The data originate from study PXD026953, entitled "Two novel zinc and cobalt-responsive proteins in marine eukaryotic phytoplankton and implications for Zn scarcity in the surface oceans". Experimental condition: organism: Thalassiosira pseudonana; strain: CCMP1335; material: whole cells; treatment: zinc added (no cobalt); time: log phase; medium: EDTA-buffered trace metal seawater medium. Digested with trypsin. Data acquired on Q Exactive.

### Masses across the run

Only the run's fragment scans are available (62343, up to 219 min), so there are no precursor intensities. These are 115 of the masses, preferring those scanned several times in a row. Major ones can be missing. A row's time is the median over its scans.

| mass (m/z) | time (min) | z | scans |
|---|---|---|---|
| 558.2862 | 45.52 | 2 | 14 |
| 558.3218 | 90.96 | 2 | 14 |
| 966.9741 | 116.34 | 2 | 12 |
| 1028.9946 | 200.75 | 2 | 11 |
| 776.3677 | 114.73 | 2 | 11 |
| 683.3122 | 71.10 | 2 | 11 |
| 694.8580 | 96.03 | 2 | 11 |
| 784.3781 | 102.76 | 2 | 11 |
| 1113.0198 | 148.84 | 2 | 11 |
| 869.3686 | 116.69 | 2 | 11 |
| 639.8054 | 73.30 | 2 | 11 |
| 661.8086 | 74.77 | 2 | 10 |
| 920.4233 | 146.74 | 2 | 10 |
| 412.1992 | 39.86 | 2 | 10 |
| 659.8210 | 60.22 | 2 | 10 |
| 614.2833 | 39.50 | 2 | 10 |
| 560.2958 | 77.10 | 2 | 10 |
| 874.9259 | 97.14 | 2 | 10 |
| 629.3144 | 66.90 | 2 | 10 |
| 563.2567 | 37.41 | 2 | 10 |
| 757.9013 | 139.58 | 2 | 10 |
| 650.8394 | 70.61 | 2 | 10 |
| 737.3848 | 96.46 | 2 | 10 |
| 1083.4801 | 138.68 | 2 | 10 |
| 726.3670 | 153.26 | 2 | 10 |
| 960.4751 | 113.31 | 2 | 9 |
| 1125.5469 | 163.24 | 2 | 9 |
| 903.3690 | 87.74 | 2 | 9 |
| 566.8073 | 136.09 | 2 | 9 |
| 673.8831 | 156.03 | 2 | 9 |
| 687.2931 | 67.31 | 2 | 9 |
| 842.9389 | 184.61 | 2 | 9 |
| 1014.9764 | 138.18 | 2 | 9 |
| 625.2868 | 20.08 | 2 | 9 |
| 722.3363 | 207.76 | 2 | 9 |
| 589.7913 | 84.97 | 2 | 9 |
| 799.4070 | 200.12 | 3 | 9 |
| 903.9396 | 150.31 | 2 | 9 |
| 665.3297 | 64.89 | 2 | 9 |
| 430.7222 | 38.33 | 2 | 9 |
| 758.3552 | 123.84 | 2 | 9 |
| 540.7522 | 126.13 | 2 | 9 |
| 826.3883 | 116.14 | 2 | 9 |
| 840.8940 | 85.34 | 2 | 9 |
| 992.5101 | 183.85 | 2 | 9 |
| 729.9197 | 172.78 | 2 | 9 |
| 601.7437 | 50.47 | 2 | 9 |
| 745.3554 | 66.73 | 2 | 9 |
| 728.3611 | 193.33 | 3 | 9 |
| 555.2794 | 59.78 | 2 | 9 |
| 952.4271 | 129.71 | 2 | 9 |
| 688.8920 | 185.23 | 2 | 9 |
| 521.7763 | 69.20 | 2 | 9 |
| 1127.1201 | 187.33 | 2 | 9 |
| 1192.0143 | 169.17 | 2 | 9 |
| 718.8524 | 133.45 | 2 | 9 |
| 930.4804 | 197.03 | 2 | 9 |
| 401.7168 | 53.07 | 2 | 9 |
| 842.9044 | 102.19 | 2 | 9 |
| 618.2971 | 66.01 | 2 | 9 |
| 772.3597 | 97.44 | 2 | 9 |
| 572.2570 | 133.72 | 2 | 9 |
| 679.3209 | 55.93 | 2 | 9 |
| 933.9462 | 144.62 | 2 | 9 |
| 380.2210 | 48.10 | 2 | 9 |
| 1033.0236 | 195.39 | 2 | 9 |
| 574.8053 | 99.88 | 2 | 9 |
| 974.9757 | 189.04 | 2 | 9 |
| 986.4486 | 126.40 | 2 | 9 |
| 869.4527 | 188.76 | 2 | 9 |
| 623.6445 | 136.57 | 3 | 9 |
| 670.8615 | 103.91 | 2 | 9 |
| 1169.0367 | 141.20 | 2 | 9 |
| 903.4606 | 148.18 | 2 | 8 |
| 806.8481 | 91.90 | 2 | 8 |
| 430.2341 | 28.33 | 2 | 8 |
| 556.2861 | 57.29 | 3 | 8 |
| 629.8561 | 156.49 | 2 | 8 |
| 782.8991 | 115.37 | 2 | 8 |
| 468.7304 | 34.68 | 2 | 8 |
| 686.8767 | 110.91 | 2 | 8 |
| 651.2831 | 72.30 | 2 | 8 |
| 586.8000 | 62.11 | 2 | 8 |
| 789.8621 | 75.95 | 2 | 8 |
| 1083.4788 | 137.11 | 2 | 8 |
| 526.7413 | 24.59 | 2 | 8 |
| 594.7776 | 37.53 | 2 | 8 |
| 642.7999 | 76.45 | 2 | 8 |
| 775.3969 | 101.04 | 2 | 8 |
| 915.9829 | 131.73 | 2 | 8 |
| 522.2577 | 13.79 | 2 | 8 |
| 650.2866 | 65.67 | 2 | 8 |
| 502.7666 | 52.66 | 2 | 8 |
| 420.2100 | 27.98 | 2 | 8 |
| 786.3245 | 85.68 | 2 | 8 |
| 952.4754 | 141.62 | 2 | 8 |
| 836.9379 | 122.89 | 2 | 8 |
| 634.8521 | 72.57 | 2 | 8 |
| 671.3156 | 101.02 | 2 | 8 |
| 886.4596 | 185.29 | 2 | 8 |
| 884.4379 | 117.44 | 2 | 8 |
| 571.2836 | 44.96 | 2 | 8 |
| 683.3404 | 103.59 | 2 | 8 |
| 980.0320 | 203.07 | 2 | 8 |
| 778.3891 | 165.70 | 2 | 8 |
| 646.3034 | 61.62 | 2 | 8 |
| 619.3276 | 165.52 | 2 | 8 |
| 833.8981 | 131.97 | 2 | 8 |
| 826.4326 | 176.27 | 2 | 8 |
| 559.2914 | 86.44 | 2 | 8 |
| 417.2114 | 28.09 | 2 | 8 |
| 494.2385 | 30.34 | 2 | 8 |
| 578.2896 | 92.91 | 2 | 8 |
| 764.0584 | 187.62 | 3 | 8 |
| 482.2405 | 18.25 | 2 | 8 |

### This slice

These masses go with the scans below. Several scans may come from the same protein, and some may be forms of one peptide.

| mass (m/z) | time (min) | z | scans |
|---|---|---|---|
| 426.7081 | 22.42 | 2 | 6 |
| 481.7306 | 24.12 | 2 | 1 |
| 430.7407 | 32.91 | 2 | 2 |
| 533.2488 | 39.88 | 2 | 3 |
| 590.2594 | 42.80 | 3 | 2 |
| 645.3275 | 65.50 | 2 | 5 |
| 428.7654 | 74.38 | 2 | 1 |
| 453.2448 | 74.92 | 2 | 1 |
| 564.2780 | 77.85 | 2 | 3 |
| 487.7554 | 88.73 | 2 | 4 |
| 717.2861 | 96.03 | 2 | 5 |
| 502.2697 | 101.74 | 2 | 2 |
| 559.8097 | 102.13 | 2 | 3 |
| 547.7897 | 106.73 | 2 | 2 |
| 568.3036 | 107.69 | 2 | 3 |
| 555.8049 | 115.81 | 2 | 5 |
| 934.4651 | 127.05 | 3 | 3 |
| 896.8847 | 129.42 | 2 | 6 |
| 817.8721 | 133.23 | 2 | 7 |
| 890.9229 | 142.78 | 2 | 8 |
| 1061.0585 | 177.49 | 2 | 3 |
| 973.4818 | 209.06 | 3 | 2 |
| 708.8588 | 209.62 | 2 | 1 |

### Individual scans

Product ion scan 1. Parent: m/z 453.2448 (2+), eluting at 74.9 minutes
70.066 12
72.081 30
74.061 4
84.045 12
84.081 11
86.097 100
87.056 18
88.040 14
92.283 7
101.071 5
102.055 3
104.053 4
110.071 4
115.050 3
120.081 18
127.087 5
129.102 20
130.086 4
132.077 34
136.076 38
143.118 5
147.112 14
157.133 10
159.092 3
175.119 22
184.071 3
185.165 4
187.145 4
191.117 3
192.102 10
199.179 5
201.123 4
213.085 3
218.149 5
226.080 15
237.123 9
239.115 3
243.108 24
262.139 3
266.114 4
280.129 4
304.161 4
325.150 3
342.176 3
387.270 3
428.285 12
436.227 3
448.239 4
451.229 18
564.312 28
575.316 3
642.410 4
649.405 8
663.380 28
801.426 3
Peptide candidates: {"NQVLFER": "very strong"}
Source protein: EF-hand domain-containing protein (THAPSDRAFT_21640, B8BX37, Thalassiosira pseudonana)
Ion assignments:
- y1, 175.119
- y2, 304.161
- y3, 451.229
- y4, 564.312
- y5, 663.380
- b2, 243.108
- b3, 342.176
- b2-NH3, 226.080
- b3-NH3, 325.150
- a1, 87.056
- Imm-V, 72.081
- Imm-E-H2O, 84.045
- Imm-L/I, 86.097
- Imm-Q, 101.071
- Imm-E, 102.055
- Imm-F, 120.081

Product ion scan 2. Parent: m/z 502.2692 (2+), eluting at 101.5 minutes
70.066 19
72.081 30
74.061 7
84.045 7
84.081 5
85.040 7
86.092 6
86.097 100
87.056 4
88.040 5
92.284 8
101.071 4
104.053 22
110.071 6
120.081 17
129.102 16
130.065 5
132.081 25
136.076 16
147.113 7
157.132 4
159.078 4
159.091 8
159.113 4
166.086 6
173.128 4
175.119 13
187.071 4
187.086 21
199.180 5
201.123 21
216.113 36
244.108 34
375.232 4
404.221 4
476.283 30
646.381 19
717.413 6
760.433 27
Peptide candidates: {"GWNGITISR": "very strong"}
Source protein: EF-hand domain-containing protein (THAPSDRAFT_21640, B8BX37, Thalassiosira pseudonana)
Ion assignments:
- y1, 175.119
- y3, 375.232
- y4, 476.283
- y6, 646.381
- y7, 760.433
- b2, 244.108
- a2, 216.113
- int IS-CO, 173.128
- int IS, 201.123
- Imm-T, 74.061
- Imm-L/I, 86.097
- Imm-N, 87.056
- Imm-W, 159.091

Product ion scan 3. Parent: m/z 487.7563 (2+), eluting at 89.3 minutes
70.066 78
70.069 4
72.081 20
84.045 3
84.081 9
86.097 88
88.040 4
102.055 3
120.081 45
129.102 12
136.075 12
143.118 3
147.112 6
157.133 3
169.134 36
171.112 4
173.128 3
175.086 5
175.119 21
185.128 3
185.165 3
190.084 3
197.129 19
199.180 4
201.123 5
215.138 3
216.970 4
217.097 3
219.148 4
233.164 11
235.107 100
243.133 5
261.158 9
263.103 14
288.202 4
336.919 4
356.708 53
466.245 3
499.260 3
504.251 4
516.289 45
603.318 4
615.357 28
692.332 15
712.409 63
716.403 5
Peptide candidates: {"DFPVNNLR": "very strong"}
Source protein: aspartate-semialdehyde dehydrogenase (ASDH, B8BYC9, Thalassiosira pseudonana)
Ion assignments:
- y1, 175.119
- y2, 288.202
- y4, 516.289
- y5, 615.357
- y6, 712.409
- y6²⁺, 356.708
- b2, 263.103
- y4-NH3, 499.260
- a1, 88.040
- a2, 235.107
- int PV-CO, 169.134
- int PV, 197.129
- Imm-P, 70.066
- Imm-V, 72.081
- Imm-L/I, 86.097
- Imm-F, 120.081

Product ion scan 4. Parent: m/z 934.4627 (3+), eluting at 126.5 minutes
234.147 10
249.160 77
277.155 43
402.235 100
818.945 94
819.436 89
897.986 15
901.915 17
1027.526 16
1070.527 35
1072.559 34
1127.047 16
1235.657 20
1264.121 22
Peptide candidates: {"YLEQQSEESAPPELKEEDLALPASK": "strong"}
Source protein: EF-hand domain-containing protein (THAPSDRAFT_21640, B8BX37, Thalassiosira pseudonana)
Ion assignments:
- y2, 234.147
- y4, 402.235
- y10, 1072.559
- y15²⁺, 818.945
- y17²⁺, 897.986
- y20²⁺, 1070.527
- b2, 277.155
- a2, 249.160

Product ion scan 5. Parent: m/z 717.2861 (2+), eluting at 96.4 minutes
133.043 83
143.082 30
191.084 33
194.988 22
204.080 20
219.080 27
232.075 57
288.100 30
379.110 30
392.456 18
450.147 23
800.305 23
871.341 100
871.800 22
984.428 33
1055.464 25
Peptide candidates: {"SMC[Carbamidomethyl]AIAAC[Carbamidomethyl]C[Carbamidomethyl]DFK": "strong"}
Source protein: Uncharacterized protein (THAPS_25372, B5YLV5, Thalassiosira pseudonana)
Ion assignments:
- y6, 800.305
- y7, 871.341
- y8, 984.428
- y9, 1055.464
- b2, 219.080
- b3, 379.110
- b4, 450.147
- a2, 191.084
- int AA, 143.082
- int C[Carbamidomethyl]A-CO, 204.080
- int C[Carbamidomethyl]A, 232.075
- Imm-C(cam), 133.043

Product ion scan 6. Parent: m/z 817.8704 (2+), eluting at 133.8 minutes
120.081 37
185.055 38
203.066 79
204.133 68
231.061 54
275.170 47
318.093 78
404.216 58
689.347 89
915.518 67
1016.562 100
Peptide candidates: {"DDSDDATLIDAVEAGK": "very strong"}
Source protein: EF-hand domain-containing protein (THAPSDRAFT_21640, B8BX37, Thalassiosira pseudonana)
Ion assignments:
- y2, 204.133
- y3, 275.170
- y4, 404.216
- y7, 689.347
- y9, 915.518
- y10, 1016.562
- b2, 231.061
- b3, 318.093
- a2, 203.066

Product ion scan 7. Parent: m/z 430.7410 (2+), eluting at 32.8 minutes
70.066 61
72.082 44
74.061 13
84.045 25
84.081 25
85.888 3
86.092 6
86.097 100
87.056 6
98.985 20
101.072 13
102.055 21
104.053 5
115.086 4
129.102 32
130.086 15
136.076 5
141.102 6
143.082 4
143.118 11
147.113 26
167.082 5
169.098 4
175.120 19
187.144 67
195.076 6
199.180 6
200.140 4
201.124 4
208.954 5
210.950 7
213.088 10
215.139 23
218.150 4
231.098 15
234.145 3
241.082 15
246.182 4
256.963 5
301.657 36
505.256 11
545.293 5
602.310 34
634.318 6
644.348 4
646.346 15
Peptide candidates: {"TLTPTEAK": "moderate"}
Source protein: FAD-binding domain-containing protein (THAPSDRAFT_22671, B8C2G9, Thalassiosira pseudonana), if the peptide is right
Ion assignments:
- y1, 147.113
- y2, 218.150
- y5, 545.293
- y6, 646.346
- b2, 215.139
- y1-H2O, 129.102
- y1-NH3, 130.086
- y2-H2O, 200.140
- y2-NH3, 201.124
- a1, 74.061
- a2, 187.144
- int TE-H2O, 213.088
- int TE, 231.098
- Imm-P, 70.066
- Imm-E-H2O, 84.045
- Imm-K-NH3, 84.081
- Imm-L/I, 86.097
- Imm-E, 102.055

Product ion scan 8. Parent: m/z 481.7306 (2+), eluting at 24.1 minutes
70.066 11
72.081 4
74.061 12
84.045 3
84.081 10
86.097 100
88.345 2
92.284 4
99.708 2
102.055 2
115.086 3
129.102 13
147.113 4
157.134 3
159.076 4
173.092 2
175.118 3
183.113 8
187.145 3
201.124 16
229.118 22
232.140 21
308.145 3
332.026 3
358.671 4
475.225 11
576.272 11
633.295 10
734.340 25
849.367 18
Peptide candidates: {"IDTGTGADGR": "very strong"}
Source protein: Casein kinase I (THAPSDRAFT_22118, B8C149, Thalassiosira pseudonana)
Ion assignments:
- y1, 175.118
- y2, 232.140
- y5, 475.225
- y6, 576.272
- y7, 633.295
- y8, 734.340
- y9, 849.367
- b2, 229.118
- y7-H2O²⁺, 308.145
- y8-H2O²⁺, 358.671
- a2, 201.124
- int TG, 159.076
- Imm-T, 74.061
- Imm-L/I, 86.097

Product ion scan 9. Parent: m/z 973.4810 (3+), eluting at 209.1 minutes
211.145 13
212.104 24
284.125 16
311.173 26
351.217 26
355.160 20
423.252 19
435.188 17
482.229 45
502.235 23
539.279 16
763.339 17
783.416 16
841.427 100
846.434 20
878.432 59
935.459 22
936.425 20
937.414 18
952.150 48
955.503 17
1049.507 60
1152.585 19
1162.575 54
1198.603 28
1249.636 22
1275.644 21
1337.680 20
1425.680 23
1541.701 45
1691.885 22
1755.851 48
Peptide candidates: unassigned

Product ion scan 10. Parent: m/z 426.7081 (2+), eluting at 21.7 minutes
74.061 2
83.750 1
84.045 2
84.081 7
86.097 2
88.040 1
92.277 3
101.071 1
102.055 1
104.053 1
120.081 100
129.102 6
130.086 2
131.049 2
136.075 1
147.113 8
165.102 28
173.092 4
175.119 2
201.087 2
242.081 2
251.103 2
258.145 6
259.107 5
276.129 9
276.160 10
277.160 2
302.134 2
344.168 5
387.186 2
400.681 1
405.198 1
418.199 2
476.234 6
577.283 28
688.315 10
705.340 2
Peptide candidates: {"FQTAEEK": "very strong"}
Source protein: RL3, ribosomal protein 3, 60S large ribosomal subunit (RL3, B5YMS4, Thalassiosira pseudonana)
Ion assignments:
- y1, 147.113
- y3, 405.198
- y4, 476.234
- y5, 577.283
- y6, 705.340
- y1-H2O, 129.102
- y1-NH3, 130.086
- y2-H2O, 258.145
- y3-H2O, 387.186
- y6-NH3, 688.315
- y6-H2O²⁺, 344.168
- b2-NH3, 259.107
- precursor-NH3²⁺, 418.199
- int TA, 173.092
- int AE, 201.087
- int TAE, 302.134
- Imm-T, 74.061
- Imm-E-H2O, 84.045
- Imm-K-NH3, 84.081
- Imm-Q, 101.071
- Imm-E, 102.055
- Imm-F, 120.081

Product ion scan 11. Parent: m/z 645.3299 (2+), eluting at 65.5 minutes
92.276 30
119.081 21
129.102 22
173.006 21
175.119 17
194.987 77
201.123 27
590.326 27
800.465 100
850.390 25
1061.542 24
Peptide candidates: {"VETC[Carbamidomethyl]PISGTVAR": "strong"}
Source protein: p-aminobenzoic acid synthase (THAPSDRAFT_268301, B8BUW0, Thalassiosira pseudonana)
Ion assignments:
- y1, 175.119
- y6, 590.326
- y8, 800.465
- y10, 1061.542
- a2, 201.123

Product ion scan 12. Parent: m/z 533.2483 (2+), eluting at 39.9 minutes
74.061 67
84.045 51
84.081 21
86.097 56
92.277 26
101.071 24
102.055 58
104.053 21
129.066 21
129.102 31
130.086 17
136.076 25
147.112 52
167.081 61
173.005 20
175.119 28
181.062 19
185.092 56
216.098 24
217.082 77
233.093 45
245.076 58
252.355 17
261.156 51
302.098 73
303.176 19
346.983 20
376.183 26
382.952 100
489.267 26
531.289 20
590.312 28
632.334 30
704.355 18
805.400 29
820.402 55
Peptide candidates: {"EMTNTIDGGK": "very strong"}
Source protein: ferredoxin--NADP(+) reductase (THAPSDRAFT_34592, B8C4K5, Thalassiosira pseudonana)
Ion assignments:
- y1, 147.112
- y3, 261.156
- y4, 376.183
- y5, 489.267
- y6, 590.312
- y7, 704.355
- y8, 805.400
- y1-H2O, 129.102
- y1-NH3, 130.086
- a1, 102.055
- a2, 233.093
- Imm-T, 74.061
- Imm-E-H2O, 84.045
- Imm-K-NH3, 84.081
- Imm-L/I, 86.097
- Imm-M, 104.053

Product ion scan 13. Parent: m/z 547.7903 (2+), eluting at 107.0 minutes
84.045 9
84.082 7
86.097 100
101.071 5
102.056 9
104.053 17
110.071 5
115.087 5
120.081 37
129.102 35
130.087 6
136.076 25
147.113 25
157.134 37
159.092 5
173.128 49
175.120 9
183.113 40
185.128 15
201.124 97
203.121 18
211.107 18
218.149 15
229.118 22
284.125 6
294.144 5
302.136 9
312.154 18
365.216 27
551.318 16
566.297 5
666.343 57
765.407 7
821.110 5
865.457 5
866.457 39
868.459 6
Peptide candidates: {"EVTVDSVFAK": "very strong"}
Source protein: RL3, ribosomal protein 3, 60S large ribosomal subunit (RL3, B5YMS4, Thalassiosira pseudonana)
Ion assignments:
- y1, 147.113
- y2, 218.149
- y3, 365.216
- y5, 551.318
- y6, 666.343
- y7, 765.407
- y8, 866.457
- b2, 229.118
- y1-H2O, 129.102
- y1-NH3, 130.087
- b2-H2O, 211.107
- b3-H2O, 312.154
- a1, 102.056
- a2, 201.124
- int VDS-H2O, 284.125
- int VDS, 302.136
- Imm-E-H2O, 84.045
- Imm-K-NH3, 84.082
- Imm-F, 120.081

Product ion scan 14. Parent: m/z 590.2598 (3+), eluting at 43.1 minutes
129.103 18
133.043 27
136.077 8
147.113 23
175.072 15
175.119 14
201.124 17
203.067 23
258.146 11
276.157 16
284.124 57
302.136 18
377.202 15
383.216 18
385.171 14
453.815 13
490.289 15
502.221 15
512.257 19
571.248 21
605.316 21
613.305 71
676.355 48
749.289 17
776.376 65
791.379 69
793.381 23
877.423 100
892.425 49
Peptide candidates: {"KGDNSSC[Carbamidomethyl]QTDADLTEK": "very strong"}
Source protein: RL3, ribosomal protein 3, 60S large ribosomal subunit (RL3, B5YMS4, Thalassiosira pseudonana)
Ion assignments:
- y1, 147.113
- y2, 276.157
- y3, 377.202
- y4, 490.289
- y5, 605.316
- y6, 676.355
- y7, 791.379
- y8, 892.425
- b5, 502.221
- b7, 749.289
- y1-H2O, 129.103
- y2-H2O, 258.146
- b3-NH3, 284.124
- b6-H2O, 571.248
- int SS, 175.072
- Imm-C(cam), 133.043
Probably co-isolated: DSVTYTEHAR (2+, m/z 589.78): y1 175.119, b2 203.067, b3 302.136, y3 383.216, y4 512.257, y5 613.305, y7 877.423

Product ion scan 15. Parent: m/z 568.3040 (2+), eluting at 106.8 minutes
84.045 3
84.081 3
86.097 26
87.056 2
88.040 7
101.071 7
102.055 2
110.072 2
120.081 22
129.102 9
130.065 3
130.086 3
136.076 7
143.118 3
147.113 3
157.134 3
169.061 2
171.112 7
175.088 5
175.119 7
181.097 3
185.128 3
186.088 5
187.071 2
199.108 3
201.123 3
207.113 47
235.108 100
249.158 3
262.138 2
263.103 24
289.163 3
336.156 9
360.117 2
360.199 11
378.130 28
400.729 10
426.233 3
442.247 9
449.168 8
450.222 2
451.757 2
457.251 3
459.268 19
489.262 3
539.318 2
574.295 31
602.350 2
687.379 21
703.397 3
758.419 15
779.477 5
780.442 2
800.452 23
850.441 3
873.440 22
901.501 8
Peptide candidates: {"SFTPTLNIDK": "very strong"}
Source protein: RL17A, ribosomal protein 27A 60S large ribosomal subunit (RL27A, B8BVY6, Thalassiosira pseudonana)
Ion assignments:
- y1, 147.113
- y2, 262.138
- y4, 489.262
- y5, 602.350
- y6, 703.397
- y7, 800.452
- y7²⁺, 400.729
- y8, 901.501
- b2, 235.108
- b3, 336.156
- y1-H2O, 129.102
- y1-NH3, 130.086
- y8-H2O²⁺, 442.247
- a2, 207.113
- int TP-CO, 171.112
- int TP-H2O, 181.097
- int TP, 199.108
- int PTLN, 426.233
- int PTLNI, 539.318
- Imm-K-NH3, 84.081
- Imm-L/I, 86.097
- Imm-N, 87.056
- Imm-D, 88.040
- Imm-F, 120.081
Probably co-isolated: DFDALDVANR (2+, m/z 568.27): y1 175.119, b2 263.103, y2 289.163, y3 360.199, b3 378.130, b4 449.168, y4 459.268, y5 574.295, y6 687.379, y7 758.419, y8 873.440

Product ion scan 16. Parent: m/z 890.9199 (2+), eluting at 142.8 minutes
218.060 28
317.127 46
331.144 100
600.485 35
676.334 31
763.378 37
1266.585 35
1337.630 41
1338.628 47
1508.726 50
Peptide candidates: unidentified

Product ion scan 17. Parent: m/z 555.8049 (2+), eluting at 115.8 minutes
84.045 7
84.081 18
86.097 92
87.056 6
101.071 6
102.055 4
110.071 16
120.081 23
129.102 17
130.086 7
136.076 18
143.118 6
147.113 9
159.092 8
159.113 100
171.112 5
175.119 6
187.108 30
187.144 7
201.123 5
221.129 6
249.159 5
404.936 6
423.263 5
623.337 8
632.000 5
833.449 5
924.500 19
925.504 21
Peptide candidates: {"SVSTIAEYIK": "strong"}
Source protein: J domain-containing protein (THAPSDRAFT_26957, B8BTM0, Thalassiosira pseudonana)
Ion assignments:
- y1, 147.113
- y3, 423.263
- y5, 623.337
- y8, 924.500
- b2, 187.108
- y1-H2O, 129.102
- y1-NH3, 130.086
- a2, 159.113
- Imm-E-H2O, 84.045
- Imm-K-NH3, 84.081
- Imm-L/I, 86.097
- Imm-E, 102.055
- Imm-Y, 136.076
- y8+i, 925.504

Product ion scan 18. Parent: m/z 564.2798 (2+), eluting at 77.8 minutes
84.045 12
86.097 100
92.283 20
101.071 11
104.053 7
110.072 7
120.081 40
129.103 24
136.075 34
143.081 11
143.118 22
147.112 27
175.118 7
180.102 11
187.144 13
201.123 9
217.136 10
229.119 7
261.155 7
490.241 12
Peptide candidates: no reliable match

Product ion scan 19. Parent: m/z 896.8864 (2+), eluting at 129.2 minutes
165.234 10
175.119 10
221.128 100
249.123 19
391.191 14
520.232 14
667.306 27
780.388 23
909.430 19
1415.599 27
Peptide candidates: {"TFEGGNDYEIFESER": "very strong"}
Source protein: Phosphomannomutase (PMM1, B8BZK1, Thalassiosira pseudonana)
Ion assignments:
- y1, 175.119
- y3, 391.191
- y4, 520.232
- y5, 667.306
- y6, 780.388
- y7, 909.430
- y12, 1415.599
- b2, 249.123
- a2, 221.128

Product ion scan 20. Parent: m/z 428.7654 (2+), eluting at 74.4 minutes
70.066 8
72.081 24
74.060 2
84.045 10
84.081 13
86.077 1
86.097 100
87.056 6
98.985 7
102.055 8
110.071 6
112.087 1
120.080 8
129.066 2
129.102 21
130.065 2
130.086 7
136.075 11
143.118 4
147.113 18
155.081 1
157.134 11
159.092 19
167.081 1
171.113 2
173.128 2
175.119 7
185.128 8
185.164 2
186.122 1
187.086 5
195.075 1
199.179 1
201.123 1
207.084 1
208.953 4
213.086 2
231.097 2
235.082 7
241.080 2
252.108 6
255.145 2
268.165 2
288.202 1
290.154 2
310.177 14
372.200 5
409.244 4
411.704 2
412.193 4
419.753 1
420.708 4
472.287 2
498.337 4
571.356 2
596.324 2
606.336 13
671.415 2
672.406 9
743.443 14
Peptide candidates: unassigned

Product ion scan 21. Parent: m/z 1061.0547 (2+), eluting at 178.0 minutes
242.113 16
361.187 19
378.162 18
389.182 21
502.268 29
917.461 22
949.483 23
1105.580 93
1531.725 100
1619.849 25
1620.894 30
Peptide candidates: {"SPGFITSNLVGVSDDGTTLIK": "strong"}
Source protein: EF-hand domain-containing protein (THAPSDRAFT_21640, B8BX37, Thalassiosira pseudonana)
Ion assignments:
- y9, 949.483
- y11, 1105.580
- y16, 1619.849
- b3, 242.113
- b4, 389.182
- b5, 502.268
- a4, 361.187

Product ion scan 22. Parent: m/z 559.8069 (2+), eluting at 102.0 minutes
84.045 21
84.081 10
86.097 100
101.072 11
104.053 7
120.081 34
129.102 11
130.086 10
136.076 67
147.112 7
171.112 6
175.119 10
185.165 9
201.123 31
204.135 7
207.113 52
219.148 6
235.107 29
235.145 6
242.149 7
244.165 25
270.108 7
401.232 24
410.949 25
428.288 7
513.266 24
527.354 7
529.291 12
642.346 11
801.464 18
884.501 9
Peptide candidates: {"AYEEVVALPK": "very strong"}
Source protein: PCI domain-containing protein (THAPSDRAFT_34018, B8C216, Thalassiosira pseudonana)
Ion assignments:
- y1, 147.112
- y2, 244.165
- y4, 428.288
- y5, 527.354
- y8, 884.501
- b2, 235.107
- y1-H2O, 129.102
- y1-NH3, 130.086
- a2, 207.113
- int VA, 171.112
- Imm-E-H2O, 84.045
- Imm-K-NH3, 84.081
- Imm-L/I, 86.097
- Imm-Y, 136.076

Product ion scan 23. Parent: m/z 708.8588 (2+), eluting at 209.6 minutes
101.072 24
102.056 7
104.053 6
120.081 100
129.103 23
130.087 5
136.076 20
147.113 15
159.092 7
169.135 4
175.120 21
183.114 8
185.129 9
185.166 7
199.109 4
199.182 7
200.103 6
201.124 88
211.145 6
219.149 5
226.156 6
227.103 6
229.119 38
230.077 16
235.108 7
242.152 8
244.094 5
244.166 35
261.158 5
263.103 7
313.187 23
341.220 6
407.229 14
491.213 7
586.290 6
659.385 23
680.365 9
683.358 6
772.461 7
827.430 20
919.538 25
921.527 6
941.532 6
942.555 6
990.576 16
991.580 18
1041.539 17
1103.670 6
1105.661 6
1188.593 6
Peptide candidates: {"DLFDVFSSVYPK": "very strong"}
Source protein: DHHA2 domain-containing protein (THAPSDRAFT_24568, B8CAU4, Thalassiosira pseudonana)
Ion assignments:
- y1, 147.113
- y2, 244.166
- y3, 407.229
- y6, 680.365
- y7, 827.430
- y9, 1041.539
- y10, 1188.593
- b2, 229.119
- b4, 491.213
- y1-H2O, 129.103
- y1-NH3, 130.087
- y2-H2O, 226.156
- y10-NH3²⁺, 586.290
- a2, 201.124
- int FS, 235.108
- int LF, 261.158
- int FD, 263.103
- Imm-F, 120.081
- Imm-Y, 136.076

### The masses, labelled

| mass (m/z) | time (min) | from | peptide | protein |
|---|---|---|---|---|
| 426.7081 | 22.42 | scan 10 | FQTAEEK | RL3 |
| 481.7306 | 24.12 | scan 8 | IDTGTGADGR | Casein kinase I (B8C149) |
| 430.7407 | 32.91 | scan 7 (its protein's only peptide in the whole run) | TLTPTEAK (uncertain) | FAD-binding domain-containing protein (B8C2G9), if the peptide is right (rests on one peptide) |
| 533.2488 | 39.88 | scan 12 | EMTNTIDGGK | ferredoxin--NADP(+) reductase (B8C4K5) |
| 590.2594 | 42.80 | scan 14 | KGDNSSC[Carbamidomethyl]QTDADLTEK | RL3 |
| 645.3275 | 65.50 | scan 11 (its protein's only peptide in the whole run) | VETC[Carbamidomethyl]PISGTVAR | p-aminobenzoic acid synthase (B8BUW0) (rests on one peptide) |
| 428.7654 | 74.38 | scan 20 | unknown | - |
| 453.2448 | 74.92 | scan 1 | NQVLFER | EF-hand domain-containing protein (B8BX37) |
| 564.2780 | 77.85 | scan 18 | unknown | - |
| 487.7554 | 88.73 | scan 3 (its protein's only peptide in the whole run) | DFPVNNLR | ASDH (rests on one peptide) |
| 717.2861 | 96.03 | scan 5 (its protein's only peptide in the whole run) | SMC[Carbamidomethyl]AIAAC[Carbamidomethyl]C[Carbamidomethyl]DFK | Uncharacterized protein (B5YLV5) (rests on one peptide) |
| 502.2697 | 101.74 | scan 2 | GWNGITISR | EF-hand domain-containing protein (B8BX37) |
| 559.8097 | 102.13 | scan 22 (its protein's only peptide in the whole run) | AYEEVVALPK | PCI domain-containing protein (B8C216) (rests on one peptide) |
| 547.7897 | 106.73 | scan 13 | EVTVDSVFAK | RL3 |
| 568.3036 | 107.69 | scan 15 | SFTPTLNIDK | RL27A |
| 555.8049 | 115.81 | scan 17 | SVSTIAEYIK | J domain-containing protein (B8BTM0) |
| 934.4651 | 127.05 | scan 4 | YLEQQSEESAPPELKEEDLALPASK | EF-hand domain-containing protein (B8BX37) |
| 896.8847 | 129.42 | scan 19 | TFEGGNDYEIFESER | PMM1 |
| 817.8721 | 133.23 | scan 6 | DDSDDATLIDAVEAGK | EF-hand domain-containing protein (B8BX37) |
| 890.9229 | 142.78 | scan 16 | unknown | - |
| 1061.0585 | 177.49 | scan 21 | SPGFITSNLVGVSDDGTTLIK | EF-hand domain-containing protein (B8BX37) |
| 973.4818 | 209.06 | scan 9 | unknown | - |
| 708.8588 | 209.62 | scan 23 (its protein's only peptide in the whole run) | DLFDVFSSVYPK | DHHA2 domain-containing protein (B8CAU4) (rests on one peptide) |

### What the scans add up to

- Scans 1, 2, 4, 6 and 21: 5 peptides of EF-hand domain-containing protein (THAPSDRAFT_21640, B8BX37, Thalassiosira pseudonana). These scans cover residues 125-140, 177-185, 199-205, 365-385 and 492-516 of its 560 residues.
- Scans 10, 13 and 14: 3 peptides of RL3, ribosomal protein 3, 60S large ribosomal subunit (RL3, B5YMS4, Thalassiosira pseudonana). These scans cover residues 205-214, 291-306 and 373-379 of its 395 residues.